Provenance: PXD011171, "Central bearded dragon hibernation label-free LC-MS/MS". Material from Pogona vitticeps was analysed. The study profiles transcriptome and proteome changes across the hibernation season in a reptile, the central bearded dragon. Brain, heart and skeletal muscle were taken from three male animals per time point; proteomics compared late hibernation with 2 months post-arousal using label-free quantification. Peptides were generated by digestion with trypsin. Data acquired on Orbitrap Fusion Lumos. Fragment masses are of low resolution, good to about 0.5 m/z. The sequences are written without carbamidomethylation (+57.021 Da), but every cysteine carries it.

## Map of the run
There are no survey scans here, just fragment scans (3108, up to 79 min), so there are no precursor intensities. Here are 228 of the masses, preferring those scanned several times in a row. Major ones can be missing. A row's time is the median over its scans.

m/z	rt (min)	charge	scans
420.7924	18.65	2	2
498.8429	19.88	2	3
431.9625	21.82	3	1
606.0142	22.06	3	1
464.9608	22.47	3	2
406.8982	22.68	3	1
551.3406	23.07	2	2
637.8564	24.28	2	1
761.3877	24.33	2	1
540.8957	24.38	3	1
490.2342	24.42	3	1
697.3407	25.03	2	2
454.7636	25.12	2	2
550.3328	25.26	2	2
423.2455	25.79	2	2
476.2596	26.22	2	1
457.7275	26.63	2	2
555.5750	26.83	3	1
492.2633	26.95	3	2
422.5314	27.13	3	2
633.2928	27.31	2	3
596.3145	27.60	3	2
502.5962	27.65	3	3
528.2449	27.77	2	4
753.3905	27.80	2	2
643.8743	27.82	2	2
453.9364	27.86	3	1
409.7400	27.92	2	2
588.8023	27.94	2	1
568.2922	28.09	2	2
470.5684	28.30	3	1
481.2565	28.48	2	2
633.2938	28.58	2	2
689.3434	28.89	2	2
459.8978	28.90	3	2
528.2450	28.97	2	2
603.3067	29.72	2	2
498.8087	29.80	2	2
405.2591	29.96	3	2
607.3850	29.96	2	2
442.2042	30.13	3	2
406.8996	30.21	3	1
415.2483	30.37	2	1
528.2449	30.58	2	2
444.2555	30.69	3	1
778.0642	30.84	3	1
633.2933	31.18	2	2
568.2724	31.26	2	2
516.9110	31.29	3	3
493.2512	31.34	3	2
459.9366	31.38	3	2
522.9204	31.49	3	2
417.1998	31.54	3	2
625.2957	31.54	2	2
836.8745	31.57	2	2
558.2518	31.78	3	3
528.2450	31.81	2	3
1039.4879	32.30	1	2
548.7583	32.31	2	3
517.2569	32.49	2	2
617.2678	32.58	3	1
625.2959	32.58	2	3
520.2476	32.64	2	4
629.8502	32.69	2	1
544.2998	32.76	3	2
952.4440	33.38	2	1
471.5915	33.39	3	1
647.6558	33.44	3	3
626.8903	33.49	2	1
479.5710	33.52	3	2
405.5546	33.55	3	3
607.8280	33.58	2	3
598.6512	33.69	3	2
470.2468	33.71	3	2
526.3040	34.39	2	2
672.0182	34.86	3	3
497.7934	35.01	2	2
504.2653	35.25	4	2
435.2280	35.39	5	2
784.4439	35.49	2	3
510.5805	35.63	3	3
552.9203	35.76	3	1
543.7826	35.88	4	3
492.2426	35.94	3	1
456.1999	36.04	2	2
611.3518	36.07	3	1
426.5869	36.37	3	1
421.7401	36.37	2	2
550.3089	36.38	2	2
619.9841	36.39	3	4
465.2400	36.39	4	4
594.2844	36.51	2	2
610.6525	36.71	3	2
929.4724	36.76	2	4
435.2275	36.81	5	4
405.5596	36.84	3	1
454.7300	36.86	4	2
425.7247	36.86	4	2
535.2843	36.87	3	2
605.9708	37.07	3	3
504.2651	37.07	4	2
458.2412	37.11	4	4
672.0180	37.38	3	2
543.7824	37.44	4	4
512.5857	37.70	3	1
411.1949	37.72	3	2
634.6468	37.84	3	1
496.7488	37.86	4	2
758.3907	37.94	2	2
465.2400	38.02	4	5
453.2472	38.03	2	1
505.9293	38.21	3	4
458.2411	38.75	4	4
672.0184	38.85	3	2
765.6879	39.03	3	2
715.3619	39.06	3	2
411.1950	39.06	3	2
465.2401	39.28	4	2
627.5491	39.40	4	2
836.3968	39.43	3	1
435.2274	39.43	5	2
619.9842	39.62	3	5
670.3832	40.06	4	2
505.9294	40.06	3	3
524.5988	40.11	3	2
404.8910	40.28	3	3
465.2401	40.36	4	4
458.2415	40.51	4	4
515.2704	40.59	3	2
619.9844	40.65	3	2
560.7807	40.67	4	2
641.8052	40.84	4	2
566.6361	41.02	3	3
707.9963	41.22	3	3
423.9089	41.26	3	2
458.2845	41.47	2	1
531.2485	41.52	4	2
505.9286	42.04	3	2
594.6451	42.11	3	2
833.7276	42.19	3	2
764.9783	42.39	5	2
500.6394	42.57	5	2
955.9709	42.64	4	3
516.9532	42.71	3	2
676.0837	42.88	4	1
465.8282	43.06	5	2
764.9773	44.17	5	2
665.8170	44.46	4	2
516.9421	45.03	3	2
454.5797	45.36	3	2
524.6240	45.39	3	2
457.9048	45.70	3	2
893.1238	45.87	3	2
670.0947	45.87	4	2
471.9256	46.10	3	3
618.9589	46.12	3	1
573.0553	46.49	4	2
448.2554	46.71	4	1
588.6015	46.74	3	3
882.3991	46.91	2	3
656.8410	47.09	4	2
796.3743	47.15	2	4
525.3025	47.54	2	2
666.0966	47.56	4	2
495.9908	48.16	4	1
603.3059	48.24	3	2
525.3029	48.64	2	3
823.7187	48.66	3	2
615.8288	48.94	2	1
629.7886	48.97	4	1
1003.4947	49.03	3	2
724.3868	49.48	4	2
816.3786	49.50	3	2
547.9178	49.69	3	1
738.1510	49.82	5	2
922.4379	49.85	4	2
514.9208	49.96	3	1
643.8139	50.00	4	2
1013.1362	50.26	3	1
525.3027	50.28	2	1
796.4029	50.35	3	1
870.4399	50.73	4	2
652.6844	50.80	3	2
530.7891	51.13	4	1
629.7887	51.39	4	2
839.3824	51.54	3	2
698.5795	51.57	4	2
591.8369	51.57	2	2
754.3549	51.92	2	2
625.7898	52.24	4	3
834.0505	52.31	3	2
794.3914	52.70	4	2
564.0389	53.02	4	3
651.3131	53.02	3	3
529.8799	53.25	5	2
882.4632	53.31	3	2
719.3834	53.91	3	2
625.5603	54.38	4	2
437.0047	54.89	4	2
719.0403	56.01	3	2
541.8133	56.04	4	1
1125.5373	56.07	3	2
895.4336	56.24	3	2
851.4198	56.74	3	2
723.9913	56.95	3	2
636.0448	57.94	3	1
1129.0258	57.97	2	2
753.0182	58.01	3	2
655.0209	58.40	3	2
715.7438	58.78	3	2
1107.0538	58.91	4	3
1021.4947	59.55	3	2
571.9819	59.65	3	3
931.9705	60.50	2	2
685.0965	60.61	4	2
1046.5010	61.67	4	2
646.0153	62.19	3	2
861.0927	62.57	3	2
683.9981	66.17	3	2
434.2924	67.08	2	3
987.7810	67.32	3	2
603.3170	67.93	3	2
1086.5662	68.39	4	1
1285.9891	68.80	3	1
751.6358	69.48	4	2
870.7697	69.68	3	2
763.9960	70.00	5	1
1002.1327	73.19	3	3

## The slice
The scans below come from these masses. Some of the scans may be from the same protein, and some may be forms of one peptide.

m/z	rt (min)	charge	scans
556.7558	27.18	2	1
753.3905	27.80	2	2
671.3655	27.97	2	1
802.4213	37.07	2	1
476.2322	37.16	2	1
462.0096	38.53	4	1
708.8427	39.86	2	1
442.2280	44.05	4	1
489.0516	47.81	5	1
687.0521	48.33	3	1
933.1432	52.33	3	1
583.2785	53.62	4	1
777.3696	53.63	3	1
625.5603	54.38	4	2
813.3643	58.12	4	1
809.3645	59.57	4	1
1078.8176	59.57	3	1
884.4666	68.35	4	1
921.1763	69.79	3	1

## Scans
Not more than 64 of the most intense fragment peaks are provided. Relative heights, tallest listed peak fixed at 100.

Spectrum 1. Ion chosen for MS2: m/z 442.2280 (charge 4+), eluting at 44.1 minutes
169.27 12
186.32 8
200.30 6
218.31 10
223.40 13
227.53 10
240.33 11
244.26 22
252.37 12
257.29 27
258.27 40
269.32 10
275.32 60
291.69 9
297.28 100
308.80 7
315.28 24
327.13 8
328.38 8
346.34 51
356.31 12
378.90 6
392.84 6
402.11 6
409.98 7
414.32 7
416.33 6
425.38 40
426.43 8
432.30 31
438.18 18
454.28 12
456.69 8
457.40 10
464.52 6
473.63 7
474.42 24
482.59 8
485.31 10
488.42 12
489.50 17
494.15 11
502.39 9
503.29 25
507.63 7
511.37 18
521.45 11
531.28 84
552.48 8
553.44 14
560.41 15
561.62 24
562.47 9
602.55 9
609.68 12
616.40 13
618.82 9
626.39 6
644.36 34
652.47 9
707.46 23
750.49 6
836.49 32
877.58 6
Possible sequences:
1. CRDVLTGQEFDVKAK (99%)
What each peak is: 218.31 y2 +AK, 346.34 y3 +K, 223.40 y4²⁺ +V, 560.41 y5 +D, 707.46 y6 +F, 836.49 y7 +E, 511.37 y9²⁺ +GQ, 432.30 b3 +CRD, 531.28 b4 +V, 644.36 b5 +L, 626.39 b5-H2O, 392.84 b7-H2O²⁺, 521.45 b9-H2O²⁺, 652.47 b11-H2O²⁺, 616.40 a5

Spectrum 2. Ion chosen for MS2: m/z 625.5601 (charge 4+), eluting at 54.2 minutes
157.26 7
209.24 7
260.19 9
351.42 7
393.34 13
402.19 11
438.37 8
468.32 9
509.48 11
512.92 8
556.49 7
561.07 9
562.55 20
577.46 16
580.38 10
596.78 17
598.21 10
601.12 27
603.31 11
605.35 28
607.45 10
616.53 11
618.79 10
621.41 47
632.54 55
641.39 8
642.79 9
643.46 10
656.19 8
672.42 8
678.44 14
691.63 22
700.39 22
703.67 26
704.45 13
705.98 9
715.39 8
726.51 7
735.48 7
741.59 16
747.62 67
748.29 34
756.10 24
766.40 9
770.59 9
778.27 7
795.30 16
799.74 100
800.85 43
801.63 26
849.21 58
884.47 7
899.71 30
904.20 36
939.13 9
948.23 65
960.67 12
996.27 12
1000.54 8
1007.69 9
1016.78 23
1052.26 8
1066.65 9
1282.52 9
Possible sequences:
1. VCHAHPTVSEAFREANLAASFGK (99%)
What each peak is: 438.37 y4, 509.48 y5 +A, 580.38 y6 +A, 656.19 y12²⁺, 691.63 y13²⁺ +A, 756.10 y14²⁺ +E, 799.74 y15²⁺ +S, 849.21 y16²⁺ +V, 899.71 y17²⁺ +T, 948.23 y18²⁺ +P, 632.54 y18³⁺, 1016.78 y19²⁺ +H, 1052.26 y20²⁺ +A, 260.19 b2 +VC, 468.32 b4 +HA, 605.35 b5 +H, 402.19 b7²⁺ +PT, 904.20 b16²⁺, 603.31 b16³⁺, 960.67 b17²⁺ +L, 996.27 b18²⁺ +A, 766.40 b21³⁺ +ASF, 939.13 y18-H2O²⁺, 884.47 b8-H2O, 1007.69 y10 or y19-H2O²⁺, 621.41 precursor-H2O⁴⁺

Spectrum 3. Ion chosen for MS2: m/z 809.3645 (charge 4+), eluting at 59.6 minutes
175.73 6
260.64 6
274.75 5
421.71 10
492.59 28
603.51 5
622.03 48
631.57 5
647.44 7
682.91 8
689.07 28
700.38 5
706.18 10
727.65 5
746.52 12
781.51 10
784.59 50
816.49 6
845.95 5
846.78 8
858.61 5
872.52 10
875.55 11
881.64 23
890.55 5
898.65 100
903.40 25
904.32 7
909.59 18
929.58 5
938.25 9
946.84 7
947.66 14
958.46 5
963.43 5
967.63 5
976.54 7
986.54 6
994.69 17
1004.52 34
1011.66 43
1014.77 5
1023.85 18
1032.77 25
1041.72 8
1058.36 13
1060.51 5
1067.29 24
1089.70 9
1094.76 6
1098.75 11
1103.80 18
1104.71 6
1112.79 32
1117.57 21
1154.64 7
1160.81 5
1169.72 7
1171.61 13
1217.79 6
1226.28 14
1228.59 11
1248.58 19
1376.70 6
Possible sequences:
1. MKEEEVEELMKGQEDSNGCINYEAFVR (99%)
What each peak is: 492.59 y4, 784.59 y6 +YE, 898.65 y7 +N, 1011.66 y8 +I, 1171.61 y9 +C, 1228.59 y10 +G, 647.44 b5, 746.52 b6 +V, 875.55 b7 +E, 1004.52 b8 +E, 1117.57 b9 +L, 1248.58 b10 +M, 1376.70 b11 +K, 781.51 b13²⁺ +GQ, 845.95 b14²⁺ +E, 903.40 b15²⁺ +D, 1032.77 b18²⁺ +SNG, 1112.79 b19²⁺ +C, 1226.28 b21²⁺ +IN, 872.52 b22³⁺ +Y, 603.51 y5-H2O, 881.64 y7-NH3, 1154.64 y9-NH3, 858.61 b7-NH3, 986.54 b8-H2O, 938.25 b16-H2O²⁺, 1023.85 b18-H2O²⁺, 1103.80 b19-H2O²⁺, 976.54 a8, 1089.70 a9, 689.07 b11²⁺ or b18³⁺

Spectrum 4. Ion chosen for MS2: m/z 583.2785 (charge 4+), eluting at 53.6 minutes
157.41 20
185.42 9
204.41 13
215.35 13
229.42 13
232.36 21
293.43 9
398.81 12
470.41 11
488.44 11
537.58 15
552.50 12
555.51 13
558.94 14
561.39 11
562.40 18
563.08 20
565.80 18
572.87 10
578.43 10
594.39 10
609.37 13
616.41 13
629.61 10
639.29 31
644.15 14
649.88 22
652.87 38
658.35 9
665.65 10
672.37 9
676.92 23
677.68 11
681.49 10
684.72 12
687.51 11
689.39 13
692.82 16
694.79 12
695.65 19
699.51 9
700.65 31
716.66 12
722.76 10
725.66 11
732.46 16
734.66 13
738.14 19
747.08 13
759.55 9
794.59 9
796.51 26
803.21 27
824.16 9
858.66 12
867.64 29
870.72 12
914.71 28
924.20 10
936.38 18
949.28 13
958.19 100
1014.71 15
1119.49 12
Possible sequences:
1. ACALSSCINHKEYPFKIEY (99%)
What each peak is: 552.50 y4, 699.51 y5 +F, 796.51 y6 +P, 734.66 y11²⁺, 914.71 y14²⁺ +SCI, 958.19 y15²⁺ +S, 639.29 y15³⁺, 1014.71 y16²⁺ +L, 700.65 y17³⁺ +A

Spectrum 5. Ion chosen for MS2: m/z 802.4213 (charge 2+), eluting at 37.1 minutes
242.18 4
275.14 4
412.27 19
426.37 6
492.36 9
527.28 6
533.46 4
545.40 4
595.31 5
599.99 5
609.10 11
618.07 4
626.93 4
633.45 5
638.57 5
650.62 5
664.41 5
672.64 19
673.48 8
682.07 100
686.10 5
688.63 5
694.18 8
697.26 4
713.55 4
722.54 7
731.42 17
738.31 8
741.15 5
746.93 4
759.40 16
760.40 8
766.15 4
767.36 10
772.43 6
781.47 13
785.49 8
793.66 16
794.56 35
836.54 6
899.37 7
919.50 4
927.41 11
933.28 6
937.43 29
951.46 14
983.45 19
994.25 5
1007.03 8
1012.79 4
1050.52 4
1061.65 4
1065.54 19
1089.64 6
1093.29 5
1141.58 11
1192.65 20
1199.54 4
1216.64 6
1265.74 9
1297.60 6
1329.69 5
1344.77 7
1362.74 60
Possible sequences:
1. AAVPSIKHCLDHGAK (99%)
What each peak is: 275.14 y3 +GAK, 412.27 y4 +H, 527.28 y5 +D, 937.43 y8 +HCL, 1065.54 y9 +K, 533.46 y9²⁺, 1265.74 y11 +SI, 633.45 y11²⁺, 1362.74 y12 +P, 682.07 y12²⁺, 731.42 y13²⁺ +V, 767.36 y14²⁺ +A, 242.18 b3 +AAV, 426.37 b5 +PS, 1192.65 b11, 1329.69 b12 +H, 919.50 y8-H2O, 1344.77 y12-H2O, 793.66 precursor-H2O²⁺

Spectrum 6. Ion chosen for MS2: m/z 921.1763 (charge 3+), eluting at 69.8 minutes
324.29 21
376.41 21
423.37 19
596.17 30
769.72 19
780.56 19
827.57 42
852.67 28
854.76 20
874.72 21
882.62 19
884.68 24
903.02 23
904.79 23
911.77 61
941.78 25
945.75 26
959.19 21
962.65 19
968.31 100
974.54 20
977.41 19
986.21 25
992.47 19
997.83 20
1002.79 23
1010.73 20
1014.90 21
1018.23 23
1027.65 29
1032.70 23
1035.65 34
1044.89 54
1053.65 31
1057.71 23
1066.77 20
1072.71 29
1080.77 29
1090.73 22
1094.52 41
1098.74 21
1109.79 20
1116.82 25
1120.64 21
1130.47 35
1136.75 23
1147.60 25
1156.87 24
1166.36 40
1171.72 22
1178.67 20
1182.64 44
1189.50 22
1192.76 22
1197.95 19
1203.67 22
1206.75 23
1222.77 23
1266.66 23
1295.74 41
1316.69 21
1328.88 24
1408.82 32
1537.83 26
Possible sequences:
1. VSHVSTGGGASLELLEGKVLPGVAALSNV (90%)
What each peak is: 827.57 y9, 324.29 b3 +VSH, 423.37 b4 +V, 1053.65 b12, 1182.64 b13 +E, 1295.74 b14 +L, 1408.82 b15 +L, 1537.83 b16 +E, 769.72 b16²⁺, 968.31 b20²⁺, 1044.89 b22²⁺ +PG, 1094.52 b23²⁺ +V, 1130.47 b24²⁺ +A, 1206.75 y13-H2O, 1035.65 b12-H2O, 959.19 b20-H2O²⁺, 1156.87 b25-H2O²⁺, 911.77 y18²⁺ or b19²⁺

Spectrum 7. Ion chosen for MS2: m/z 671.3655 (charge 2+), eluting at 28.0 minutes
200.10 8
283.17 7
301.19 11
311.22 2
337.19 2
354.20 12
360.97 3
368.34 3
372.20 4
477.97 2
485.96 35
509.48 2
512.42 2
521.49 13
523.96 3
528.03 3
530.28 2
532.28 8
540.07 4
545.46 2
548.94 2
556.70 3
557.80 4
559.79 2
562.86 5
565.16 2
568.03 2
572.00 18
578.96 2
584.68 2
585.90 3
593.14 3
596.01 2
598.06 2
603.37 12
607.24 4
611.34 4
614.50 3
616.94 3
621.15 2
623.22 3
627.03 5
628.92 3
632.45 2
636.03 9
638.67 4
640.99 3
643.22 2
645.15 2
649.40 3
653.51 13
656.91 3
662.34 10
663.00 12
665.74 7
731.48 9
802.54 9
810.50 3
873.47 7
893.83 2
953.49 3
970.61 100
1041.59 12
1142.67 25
Possible sequences: none found

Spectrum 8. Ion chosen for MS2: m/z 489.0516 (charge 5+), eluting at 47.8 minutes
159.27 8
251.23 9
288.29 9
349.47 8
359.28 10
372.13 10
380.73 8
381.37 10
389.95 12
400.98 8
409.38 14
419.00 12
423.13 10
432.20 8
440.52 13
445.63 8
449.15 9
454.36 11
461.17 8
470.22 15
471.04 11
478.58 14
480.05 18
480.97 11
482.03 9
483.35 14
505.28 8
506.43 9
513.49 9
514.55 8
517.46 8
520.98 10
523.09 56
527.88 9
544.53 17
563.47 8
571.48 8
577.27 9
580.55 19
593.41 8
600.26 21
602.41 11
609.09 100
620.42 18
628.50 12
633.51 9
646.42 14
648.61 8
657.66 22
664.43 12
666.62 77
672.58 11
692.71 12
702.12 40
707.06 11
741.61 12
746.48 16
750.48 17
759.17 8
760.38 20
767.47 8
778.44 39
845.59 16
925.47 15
Possible sequences:
1. GTIHPASNFNADGDAQVLRKAMK (99%)
What each peak is: 633.51 y5, 746.48 y6 +L, 845.59 y7 +V, 523.09 y9²⁺ +AQ, 580.55 y10²⁺ +D, 609.09 y11²⁺ +G, 666.62 y12²⁺ +D, 702.12 y13²⁺ +A, 759.17 y14²⁺ +N, 577.27 b6, 664.43 b7 +S, 778.44 b8 +N, 389.95 b8²⁺, 925.47 b9 +F, 760.38 b8-H2O, 506.43 b5 or y14³⁺

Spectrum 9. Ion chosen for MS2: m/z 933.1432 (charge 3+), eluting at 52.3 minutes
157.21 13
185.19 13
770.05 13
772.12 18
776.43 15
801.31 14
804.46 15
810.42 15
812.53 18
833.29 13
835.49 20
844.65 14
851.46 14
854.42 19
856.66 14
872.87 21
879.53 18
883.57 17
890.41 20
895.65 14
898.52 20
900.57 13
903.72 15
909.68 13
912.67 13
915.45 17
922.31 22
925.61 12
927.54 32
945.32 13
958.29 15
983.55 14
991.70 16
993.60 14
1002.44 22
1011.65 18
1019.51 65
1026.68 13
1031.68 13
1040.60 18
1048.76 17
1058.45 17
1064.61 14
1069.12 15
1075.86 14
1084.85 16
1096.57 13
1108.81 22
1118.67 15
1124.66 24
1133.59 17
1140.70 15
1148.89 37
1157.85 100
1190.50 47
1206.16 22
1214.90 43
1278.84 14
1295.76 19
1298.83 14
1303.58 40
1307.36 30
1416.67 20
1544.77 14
Possible sequences:
1. ALGQNPTNSEIKKILGNPSNEEMNAK (99%)
What each peak is: 835.49 y7, 922.31 y8 +S, 1019.51 y9 +P, 1133.59 y10 +N, 1190.50 y11 +G, 1303.58 y12 +L, 1416.67 y13 +I, 1544.77 y14 +K, 958.29 y17²⁺ +EIK, 1058.45 y19²⁺ +NS, 1157.85 y21²⁺ +PT, 1214.90 y22²⁺ +N, 1278.84 y23²⁺ +Q, 1307.36 y24²⁺ +G, 909.68 y25³⁺ +L, 185.19 b2 +AL, 804.46 b15²⁺, 833.29 b16²⁺ +G, 890.41 b17²⁺ +N, 1002.44 y9-NH3, 157.21 a2, 927.54 precursor-H2O³⁺

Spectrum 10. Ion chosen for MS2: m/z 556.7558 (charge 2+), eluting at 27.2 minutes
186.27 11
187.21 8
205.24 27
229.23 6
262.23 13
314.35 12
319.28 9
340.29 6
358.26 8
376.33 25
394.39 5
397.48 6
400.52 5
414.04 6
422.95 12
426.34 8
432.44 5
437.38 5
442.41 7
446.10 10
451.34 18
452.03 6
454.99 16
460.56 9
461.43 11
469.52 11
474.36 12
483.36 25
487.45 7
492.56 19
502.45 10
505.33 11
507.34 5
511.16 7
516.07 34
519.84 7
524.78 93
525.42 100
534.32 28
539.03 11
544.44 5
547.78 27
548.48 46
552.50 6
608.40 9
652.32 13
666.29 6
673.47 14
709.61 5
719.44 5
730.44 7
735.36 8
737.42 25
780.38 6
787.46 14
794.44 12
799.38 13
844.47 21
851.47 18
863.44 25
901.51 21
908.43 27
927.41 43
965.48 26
Possible sequences:
1. (ac)-M(ox)ASFIEGGSR (95%)
What each peak is: 262.23 y2 +SR, 319.28 y3 +G, 376.33 y4 +G, 505.33 y5 +E, 608.40 b5, 737.42 b6 +E, 794.44 b7 +G, 851.47 b8 +G, 358.26 y4-H2O, 487.45 y5-H2O, 719.44 b6-H2O, 547.78 precursor-H2O²⁺

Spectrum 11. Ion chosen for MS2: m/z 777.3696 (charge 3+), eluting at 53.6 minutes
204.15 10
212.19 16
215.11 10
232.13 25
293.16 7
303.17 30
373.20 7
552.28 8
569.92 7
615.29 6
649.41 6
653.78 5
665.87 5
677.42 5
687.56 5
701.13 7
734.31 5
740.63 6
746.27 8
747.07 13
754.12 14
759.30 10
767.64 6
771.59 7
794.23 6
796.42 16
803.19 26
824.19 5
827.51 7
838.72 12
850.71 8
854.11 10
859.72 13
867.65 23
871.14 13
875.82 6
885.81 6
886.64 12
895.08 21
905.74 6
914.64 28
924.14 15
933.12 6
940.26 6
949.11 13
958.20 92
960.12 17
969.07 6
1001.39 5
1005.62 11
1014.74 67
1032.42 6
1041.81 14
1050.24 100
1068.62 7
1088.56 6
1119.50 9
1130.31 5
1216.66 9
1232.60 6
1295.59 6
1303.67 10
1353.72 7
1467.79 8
The same neutral mass as scan 4, in a different charge state and at about the same time. Recurring here: scan 4's y4, y6, y11²⁺, y14²⁺, y15²⁺ and y16²⁺.
Possible sequences:
1. ACALSSCINHKEYPFKIEY (99%)
What each peak is: 552.28 y4, 796.42 y6 +PF, 1088.56 y8 +EY, 1216.66 y9 +K, 1353.72 y10 +H, 1467.79 y11 +N, 734.31 y11²⁺, 871.14 y13²⁺ +CI, 914.64 y14²⁺ +S, 958.20 y15²⁺ +S, 1014.74 y16²⁺ +L, 1050.24 y17²⁺ +A, 1130.31 y18²⁺ +C, 754.12 y18³⁺, 232.13 b2 +AC, 303.17 b3 +A, 293.16 y2-H2O, 949.11 y15-H2O²⁺, 1005.62 y16-H2O²⁺, 204.15 a2, 759.30 b13-H2O²⁺ or b13-NH3²⁺, 771.59 precursor-H2O³⁺

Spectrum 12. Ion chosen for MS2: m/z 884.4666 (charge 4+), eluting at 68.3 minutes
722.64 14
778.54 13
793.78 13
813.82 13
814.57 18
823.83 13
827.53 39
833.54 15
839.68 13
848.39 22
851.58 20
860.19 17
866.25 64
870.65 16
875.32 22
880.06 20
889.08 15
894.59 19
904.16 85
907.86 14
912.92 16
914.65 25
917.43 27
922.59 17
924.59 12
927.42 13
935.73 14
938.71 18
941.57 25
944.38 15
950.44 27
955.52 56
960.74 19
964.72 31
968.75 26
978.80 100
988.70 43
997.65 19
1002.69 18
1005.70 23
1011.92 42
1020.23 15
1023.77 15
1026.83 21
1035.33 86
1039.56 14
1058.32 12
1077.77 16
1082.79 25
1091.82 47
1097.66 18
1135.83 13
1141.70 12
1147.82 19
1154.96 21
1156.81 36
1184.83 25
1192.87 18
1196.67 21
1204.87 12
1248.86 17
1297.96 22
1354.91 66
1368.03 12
Relative to scan 6, this peptide measures about 773.33 Da heavier. The peaks in common include scan 6's y9. Shifted by that mass, divided by the ion's charge: scan 6's b4 to 1196.67 (b10 here), b20²⁺ to 1354.91 (b26²⁺ here).
Possible sequences:
1. WNTEDKVSHVSTGGGASLELLEGKVLPGVAALSNV (90%)
What each peak is: 827.53 y9, 1039.56 y11 +VL, 955.52 y19²⁺, 1196.67 b10, 778.54 b15²⁺, 978.80 b19²⁺, 1091.82 b21²⁺ +LL, 1184.83 b23²⁺ +EG, 1248.86 b24²⁺ +K, 1354.91 b26²⁺ +VL, 1011.92 b30³⁺, 1035.33 b20²⁺ or b31³⁺

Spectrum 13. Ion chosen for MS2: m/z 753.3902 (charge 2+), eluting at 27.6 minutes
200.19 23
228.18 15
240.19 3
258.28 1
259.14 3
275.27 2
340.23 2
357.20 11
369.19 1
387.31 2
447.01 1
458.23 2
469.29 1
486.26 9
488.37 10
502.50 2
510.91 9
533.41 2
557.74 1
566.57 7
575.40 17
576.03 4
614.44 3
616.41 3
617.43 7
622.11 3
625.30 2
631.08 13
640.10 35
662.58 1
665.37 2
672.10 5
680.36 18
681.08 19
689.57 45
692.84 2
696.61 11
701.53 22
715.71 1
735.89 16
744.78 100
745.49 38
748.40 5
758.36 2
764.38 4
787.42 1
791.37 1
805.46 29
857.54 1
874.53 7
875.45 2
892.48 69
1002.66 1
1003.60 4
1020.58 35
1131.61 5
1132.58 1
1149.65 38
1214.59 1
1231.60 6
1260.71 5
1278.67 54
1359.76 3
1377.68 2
Possible sequences: no confident match

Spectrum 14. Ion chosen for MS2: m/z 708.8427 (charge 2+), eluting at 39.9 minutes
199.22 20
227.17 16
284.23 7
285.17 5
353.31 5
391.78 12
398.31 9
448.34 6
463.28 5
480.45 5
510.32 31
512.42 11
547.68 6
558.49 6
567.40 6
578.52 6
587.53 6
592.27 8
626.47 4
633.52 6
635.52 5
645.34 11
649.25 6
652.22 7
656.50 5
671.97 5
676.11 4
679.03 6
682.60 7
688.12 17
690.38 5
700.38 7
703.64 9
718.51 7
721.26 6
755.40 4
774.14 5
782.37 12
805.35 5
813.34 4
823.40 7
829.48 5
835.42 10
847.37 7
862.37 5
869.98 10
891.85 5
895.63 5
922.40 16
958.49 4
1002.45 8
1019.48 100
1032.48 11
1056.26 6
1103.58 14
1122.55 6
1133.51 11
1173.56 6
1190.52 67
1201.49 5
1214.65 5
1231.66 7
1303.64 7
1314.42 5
Compared with scan 9, the neutral mass is about 1380.74 Da lighter. Recurring here: that scan's y7, y8, y9, y10, y11 and y12.
Possible sequences:
1. ILGNPSNEEMNAK (99%)
What each peak is: 463.28 y4, 592.27 y5 +E, 721.26 y6 +E, 835.42 y7 +N, 922.40 y8 +S, 1019.48 y9 +P, 510.32 y9²⁺, 1133.51 y10 +N, 567.40 y10²⁺, 1190.52 y11 +G, 1303.64 y12 +L, 227.17 b2 +IL, 284.23 b3 +G, 398.31 b4 +N, 1002.45 y9-NH3, 1173.56 y11-NH3, 199.22 a2

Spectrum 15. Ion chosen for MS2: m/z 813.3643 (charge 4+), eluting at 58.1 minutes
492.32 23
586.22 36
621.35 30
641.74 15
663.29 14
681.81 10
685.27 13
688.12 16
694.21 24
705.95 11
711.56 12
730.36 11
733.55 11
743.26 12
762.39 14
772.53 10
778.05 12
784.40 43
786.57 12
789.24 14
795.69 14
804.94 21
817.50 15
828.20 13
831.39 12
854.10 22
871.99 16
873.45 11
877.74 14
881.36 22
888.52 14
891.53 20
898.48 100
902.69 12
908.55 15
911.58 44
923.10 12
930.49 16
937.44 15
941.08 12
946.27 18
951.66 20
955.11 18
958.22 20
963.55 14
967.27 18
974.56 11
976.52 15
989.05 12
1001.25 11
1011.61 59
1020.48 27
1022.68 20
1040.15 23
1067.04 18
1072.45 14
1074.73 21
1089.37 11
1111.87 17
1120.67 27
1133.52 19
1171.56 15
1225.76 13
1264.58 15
Against scan 3, the neutral mass is about 16.00 Da heavier. The peaks in common include scan 3's y4, y6, y7, y8 and y9. Shifted by that mass: scan 3's b5 to 663.29, b6 to 762.39, b8 to 1020.48, b9 to 1133.52, b10 to 1264.58.
Possible sequences:
1. M(ox)KEEEVEELMKGQEDSNGCINYEAFVR (99%)
What each peak is: 492.32 y4, 621.35 y5 +E, 784.40 y6 +Y, 898.48 y7 +N, 1011.61 y8 +I, 1171.56 y9 +C, 586.22 y9²⁺, 663.29 b5, 762.39 b6 +V, 1020.48 b8 +EE, 1133.52 b9 +L, 1264.58 b10 +M, 854.10 b14²⁺, 911.58 b15²⁺ +D, 955.11 b16²⁺ +S, 1120.67 b19²⁺ +NGC

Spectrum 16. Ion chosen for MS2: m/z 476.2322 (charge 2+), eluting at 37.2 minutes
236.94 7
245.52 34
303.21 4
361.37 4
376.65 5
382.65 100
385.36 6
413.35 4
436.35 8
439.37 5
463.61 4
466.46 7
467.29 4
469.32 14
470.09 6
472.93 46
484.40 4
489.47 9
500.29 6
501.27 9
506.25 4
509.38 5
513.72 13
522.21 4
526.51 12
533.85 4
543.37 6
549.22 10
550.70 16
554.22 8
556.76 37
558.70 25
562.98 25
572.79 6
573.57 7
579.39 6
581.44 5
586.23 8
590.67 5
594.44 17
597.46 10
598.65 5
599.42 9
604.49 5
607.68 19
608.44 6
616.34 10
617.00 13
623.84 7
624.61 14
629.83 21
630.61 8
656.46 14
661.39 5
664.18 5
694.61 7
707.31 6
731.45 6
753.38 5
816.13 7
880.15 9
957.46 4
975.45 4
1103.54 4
Possible sequences:
1. EDKKEM(ox)R (40%)
What each peak is: 579.39 y4, 245.52 b2 +ED, 501.27 b4 +KK, 484.40 b4-NH3

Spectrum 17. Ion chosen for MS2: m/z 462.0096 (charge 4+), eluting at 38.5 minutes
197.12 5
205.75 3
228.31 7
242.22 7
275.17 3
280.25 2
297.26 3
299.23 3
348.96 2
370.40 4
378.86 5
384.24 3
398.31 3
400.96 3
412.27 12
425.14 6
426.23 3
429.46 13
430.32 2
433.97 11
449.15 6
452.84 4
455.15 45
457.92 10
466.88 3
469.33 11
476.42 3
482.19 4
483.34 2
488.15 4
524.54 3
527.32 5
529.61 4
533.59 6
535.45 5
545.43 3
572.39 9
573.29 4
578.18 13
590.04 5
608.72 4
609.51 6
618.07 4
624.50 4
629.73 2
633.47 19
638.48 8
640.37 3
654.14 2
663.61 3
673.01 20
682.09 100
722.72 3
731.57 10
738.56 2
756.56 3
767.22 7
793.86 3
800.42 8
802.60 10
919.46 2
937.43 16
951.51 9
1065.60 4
Relative to scan 5, the neutral mass is about 241.18 Da heavier. Shared peaks include scan 5's y3, y4, y5, y8, y9, y11²⁺, y12²⁺ and y13²⁺.
Possible sequences:
1. IKAAVPSIKHCLDHGAK (99%)
What each peak is: 275.17 y3 +GAK, 412.27 y4 +H, 527.32 y5 +D, 640.37 y6 +L, 800.42 y7 +C, 937.43 y8 +H, 469.33 y8²⁺, 1065.60 y9 +K, 590.04 y10²⁺ +I, 633.47 y11²⁺ +S, 682.09 y12²⁺ +P, 731.57 y13²⁺ +V, 802.60 y15²⁺ +AA, 578.18 y16³⁺ +K, 384.24 b4, 673.01 y12-H2O²⁺, 455.15 b9²⁺ or y12³⁺, 572.39 y16-H2O³⁺ or y16-NH3³⁺, 457.92 precursor-H2O⁴⁺

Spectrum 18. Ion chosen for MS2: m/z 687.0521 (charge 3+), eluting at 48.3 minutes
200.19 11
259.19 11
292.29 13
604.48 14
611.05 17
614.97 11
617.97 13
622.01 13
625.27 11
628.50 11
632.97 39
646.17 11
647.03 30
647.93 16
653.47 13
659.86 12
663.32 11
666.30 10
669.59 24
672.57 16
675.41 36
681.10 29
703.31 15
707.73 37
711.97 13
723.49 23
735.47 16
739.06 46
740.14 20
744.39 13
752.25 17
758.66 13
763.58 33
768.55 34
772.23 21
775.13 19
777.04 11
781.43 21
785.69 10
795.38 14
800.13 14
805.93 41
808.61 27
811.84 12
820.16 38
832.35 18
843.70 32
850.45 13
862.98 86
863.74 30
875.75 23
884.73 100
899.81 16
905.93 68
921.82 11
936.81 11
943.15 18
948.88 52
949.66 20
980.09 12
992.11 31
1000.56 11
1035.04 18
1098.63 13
Possible sequences:
1. YKELGEKLSQDPNIIIAK (99%)
What each peak is: 768.55 y7, 1098.63 y10 +SQD, 763.58 y14²⁺, 820.16 y15²⁺ +L, 884.73 y16²⁺ +E, 948.88 y17²⁺ +K, 632.97 y17³⁺, 292.29 b2 +YK, 752.25 b13²⁺, 808.61 b14²⁺ +I, 921.82 b16²⁺ +II, 614.97 b16³⁺, 200.19 y2-H2O, 653.47 y6-H2O, 703.31 b6-NH3, 681.10 precursor-H2O³⁺

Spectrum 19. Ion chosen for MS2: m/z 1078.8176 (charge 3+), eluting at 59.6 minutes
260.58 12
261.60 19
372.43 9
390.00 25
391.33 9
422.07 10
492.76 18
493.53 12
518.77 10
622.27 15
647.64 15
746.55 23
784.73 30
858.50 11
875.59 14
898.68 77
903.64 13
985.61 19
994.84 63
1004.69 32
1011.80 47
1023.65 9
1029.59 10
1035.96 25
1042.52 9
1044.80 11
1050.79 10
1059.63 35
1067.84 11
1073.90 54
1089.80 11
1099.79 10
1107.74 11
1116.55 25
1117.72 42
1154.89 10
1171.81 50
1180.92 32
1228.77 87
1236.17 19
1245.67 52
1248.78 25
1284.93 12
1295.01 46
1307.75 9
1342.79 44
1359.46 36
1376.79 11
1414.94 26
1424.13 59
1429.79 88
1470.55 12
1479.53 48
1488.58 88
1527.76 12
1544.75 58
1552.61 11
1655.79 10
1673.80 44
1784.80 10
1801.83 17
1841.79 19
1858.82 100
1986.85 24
The same neutral mass as scan 3, at another charge and at about the same time. The peaks in common include scan 3's b10, b11, b15²⁺, y6, y7, y8, y9 and y10.
Possible sequences:
1. MKEEEVEELMKGQEDSNGCINYEAFVR (99%)
What each peak is: 784.73 y6, 898.68 y7 +N, 1011.80 y8 +I, 1171.81 y9 +C, 1228.77 y10 +G, 1342.79 y11 +N, 1429.79 y12 +S, 1544.75 y13 +D, 1673.80 y14 +E, 1801.83 y15 +Q, 1858.82 y16 +G, 1986.85 y17 +K, 1059.63 y18²⁺ +M, 1180.92 y20²⁺ +EL, 1295.01 y22²⁺ +VE, 1359.46 y23²⁺ +E, 1424.13 y24²⁺ +E, 1488.58 y25²⁺ +E, 1552.61 y26²⁺ +K, 647.64 b5, 746.55 b6 +V, 875.59 b7 +E, 1004.69 b8 +E, 1117.72 b9 +L, 1248.78 b10 +M, 1376.79 b11 +K, 903.64 b15²⁺, 1307.75 b22²⁺, 1527.76 y13-NH3, 1050.79 y18-H2O²⁺, 1414.94 y24-H2O²⁺, 1479.53 y25-H2O²⁺, 372.43 b3-NH3, 858.50 b7-NH3, 1099.79 b9-H2O, 1023.65 b18-H2O²⁺, 1089.80 a9

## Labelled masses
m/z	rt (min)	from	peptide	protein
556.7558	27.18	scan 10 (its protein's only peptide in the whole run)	(ac)-M(ox)ASFIEGGSR	VAMP8 (rests on one peptide)
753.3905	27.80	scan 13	unlabelled	-
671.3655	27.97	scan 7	unlabelled	-
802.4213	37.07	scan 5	AAVPSIKHCLDHGAK	PGK1
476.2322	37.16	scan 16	EDKKEM(ox)R (only a guess)	CHD1, if the peptide is right
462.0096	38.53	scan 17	IKAAVPSIKHCLDHGAK	PGK1
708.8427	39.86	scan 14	ILGNPSNEEMNAK	MYL1
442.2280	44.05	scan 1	CRDVLTGQEFDVKAK	GPD2
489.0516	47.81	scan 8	GTIHPASNFNADGDAQVLRKAMK	ANXA6
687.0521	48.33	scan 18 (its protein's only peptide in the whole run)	YKELGEKLSQDPNIIIAK	PDIA3 (rests on one peptide)
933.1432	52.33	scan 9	ALGQNPTNSEIKKILGNPSNEEMNAK	MYL1
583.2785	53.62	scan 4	ACALSSCINHKEYPFKIEY	AKR1B1
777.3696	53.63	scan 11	ACALSSCINHKEYPFKIEY	AKR1B1
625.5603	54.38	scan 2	VCHAHPTVSEAFREANLAASFGK	DLD
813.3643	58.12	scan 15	M(ox)KEEEVEELMKGQEDSNGCINYEAFVR	MYL1
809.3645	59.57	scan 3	MKEEEVEELMKGQEDSNGCINYEAFVR	MYL1
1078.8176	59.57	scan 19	MKEEEVEELMKGQEDSNGCINYEAFVR	MYL1
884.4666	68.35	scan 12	WNTEDKVSHVSTGGGASLELLEGKVLPGVAALSNV	PGK1
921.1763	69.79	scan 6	VSHVSTGGGASLELLEGKVLPGVAALSNV	PGK1

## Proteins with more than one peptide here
- Scans 3, 9, 14, 15 and 19: 3 peptides of Calglandulin (MYL1, A0A6J0SRC1). These scans cover residues 76-101 and 158-184 of its 189 residues.
- Scans 5, 6, 12 and 17: 4 peptides of Phosphoglycerate kinase (PGK1, A0A6J0SUG5). These scans cover residues 40-56 and 383-417 of its 417 residues.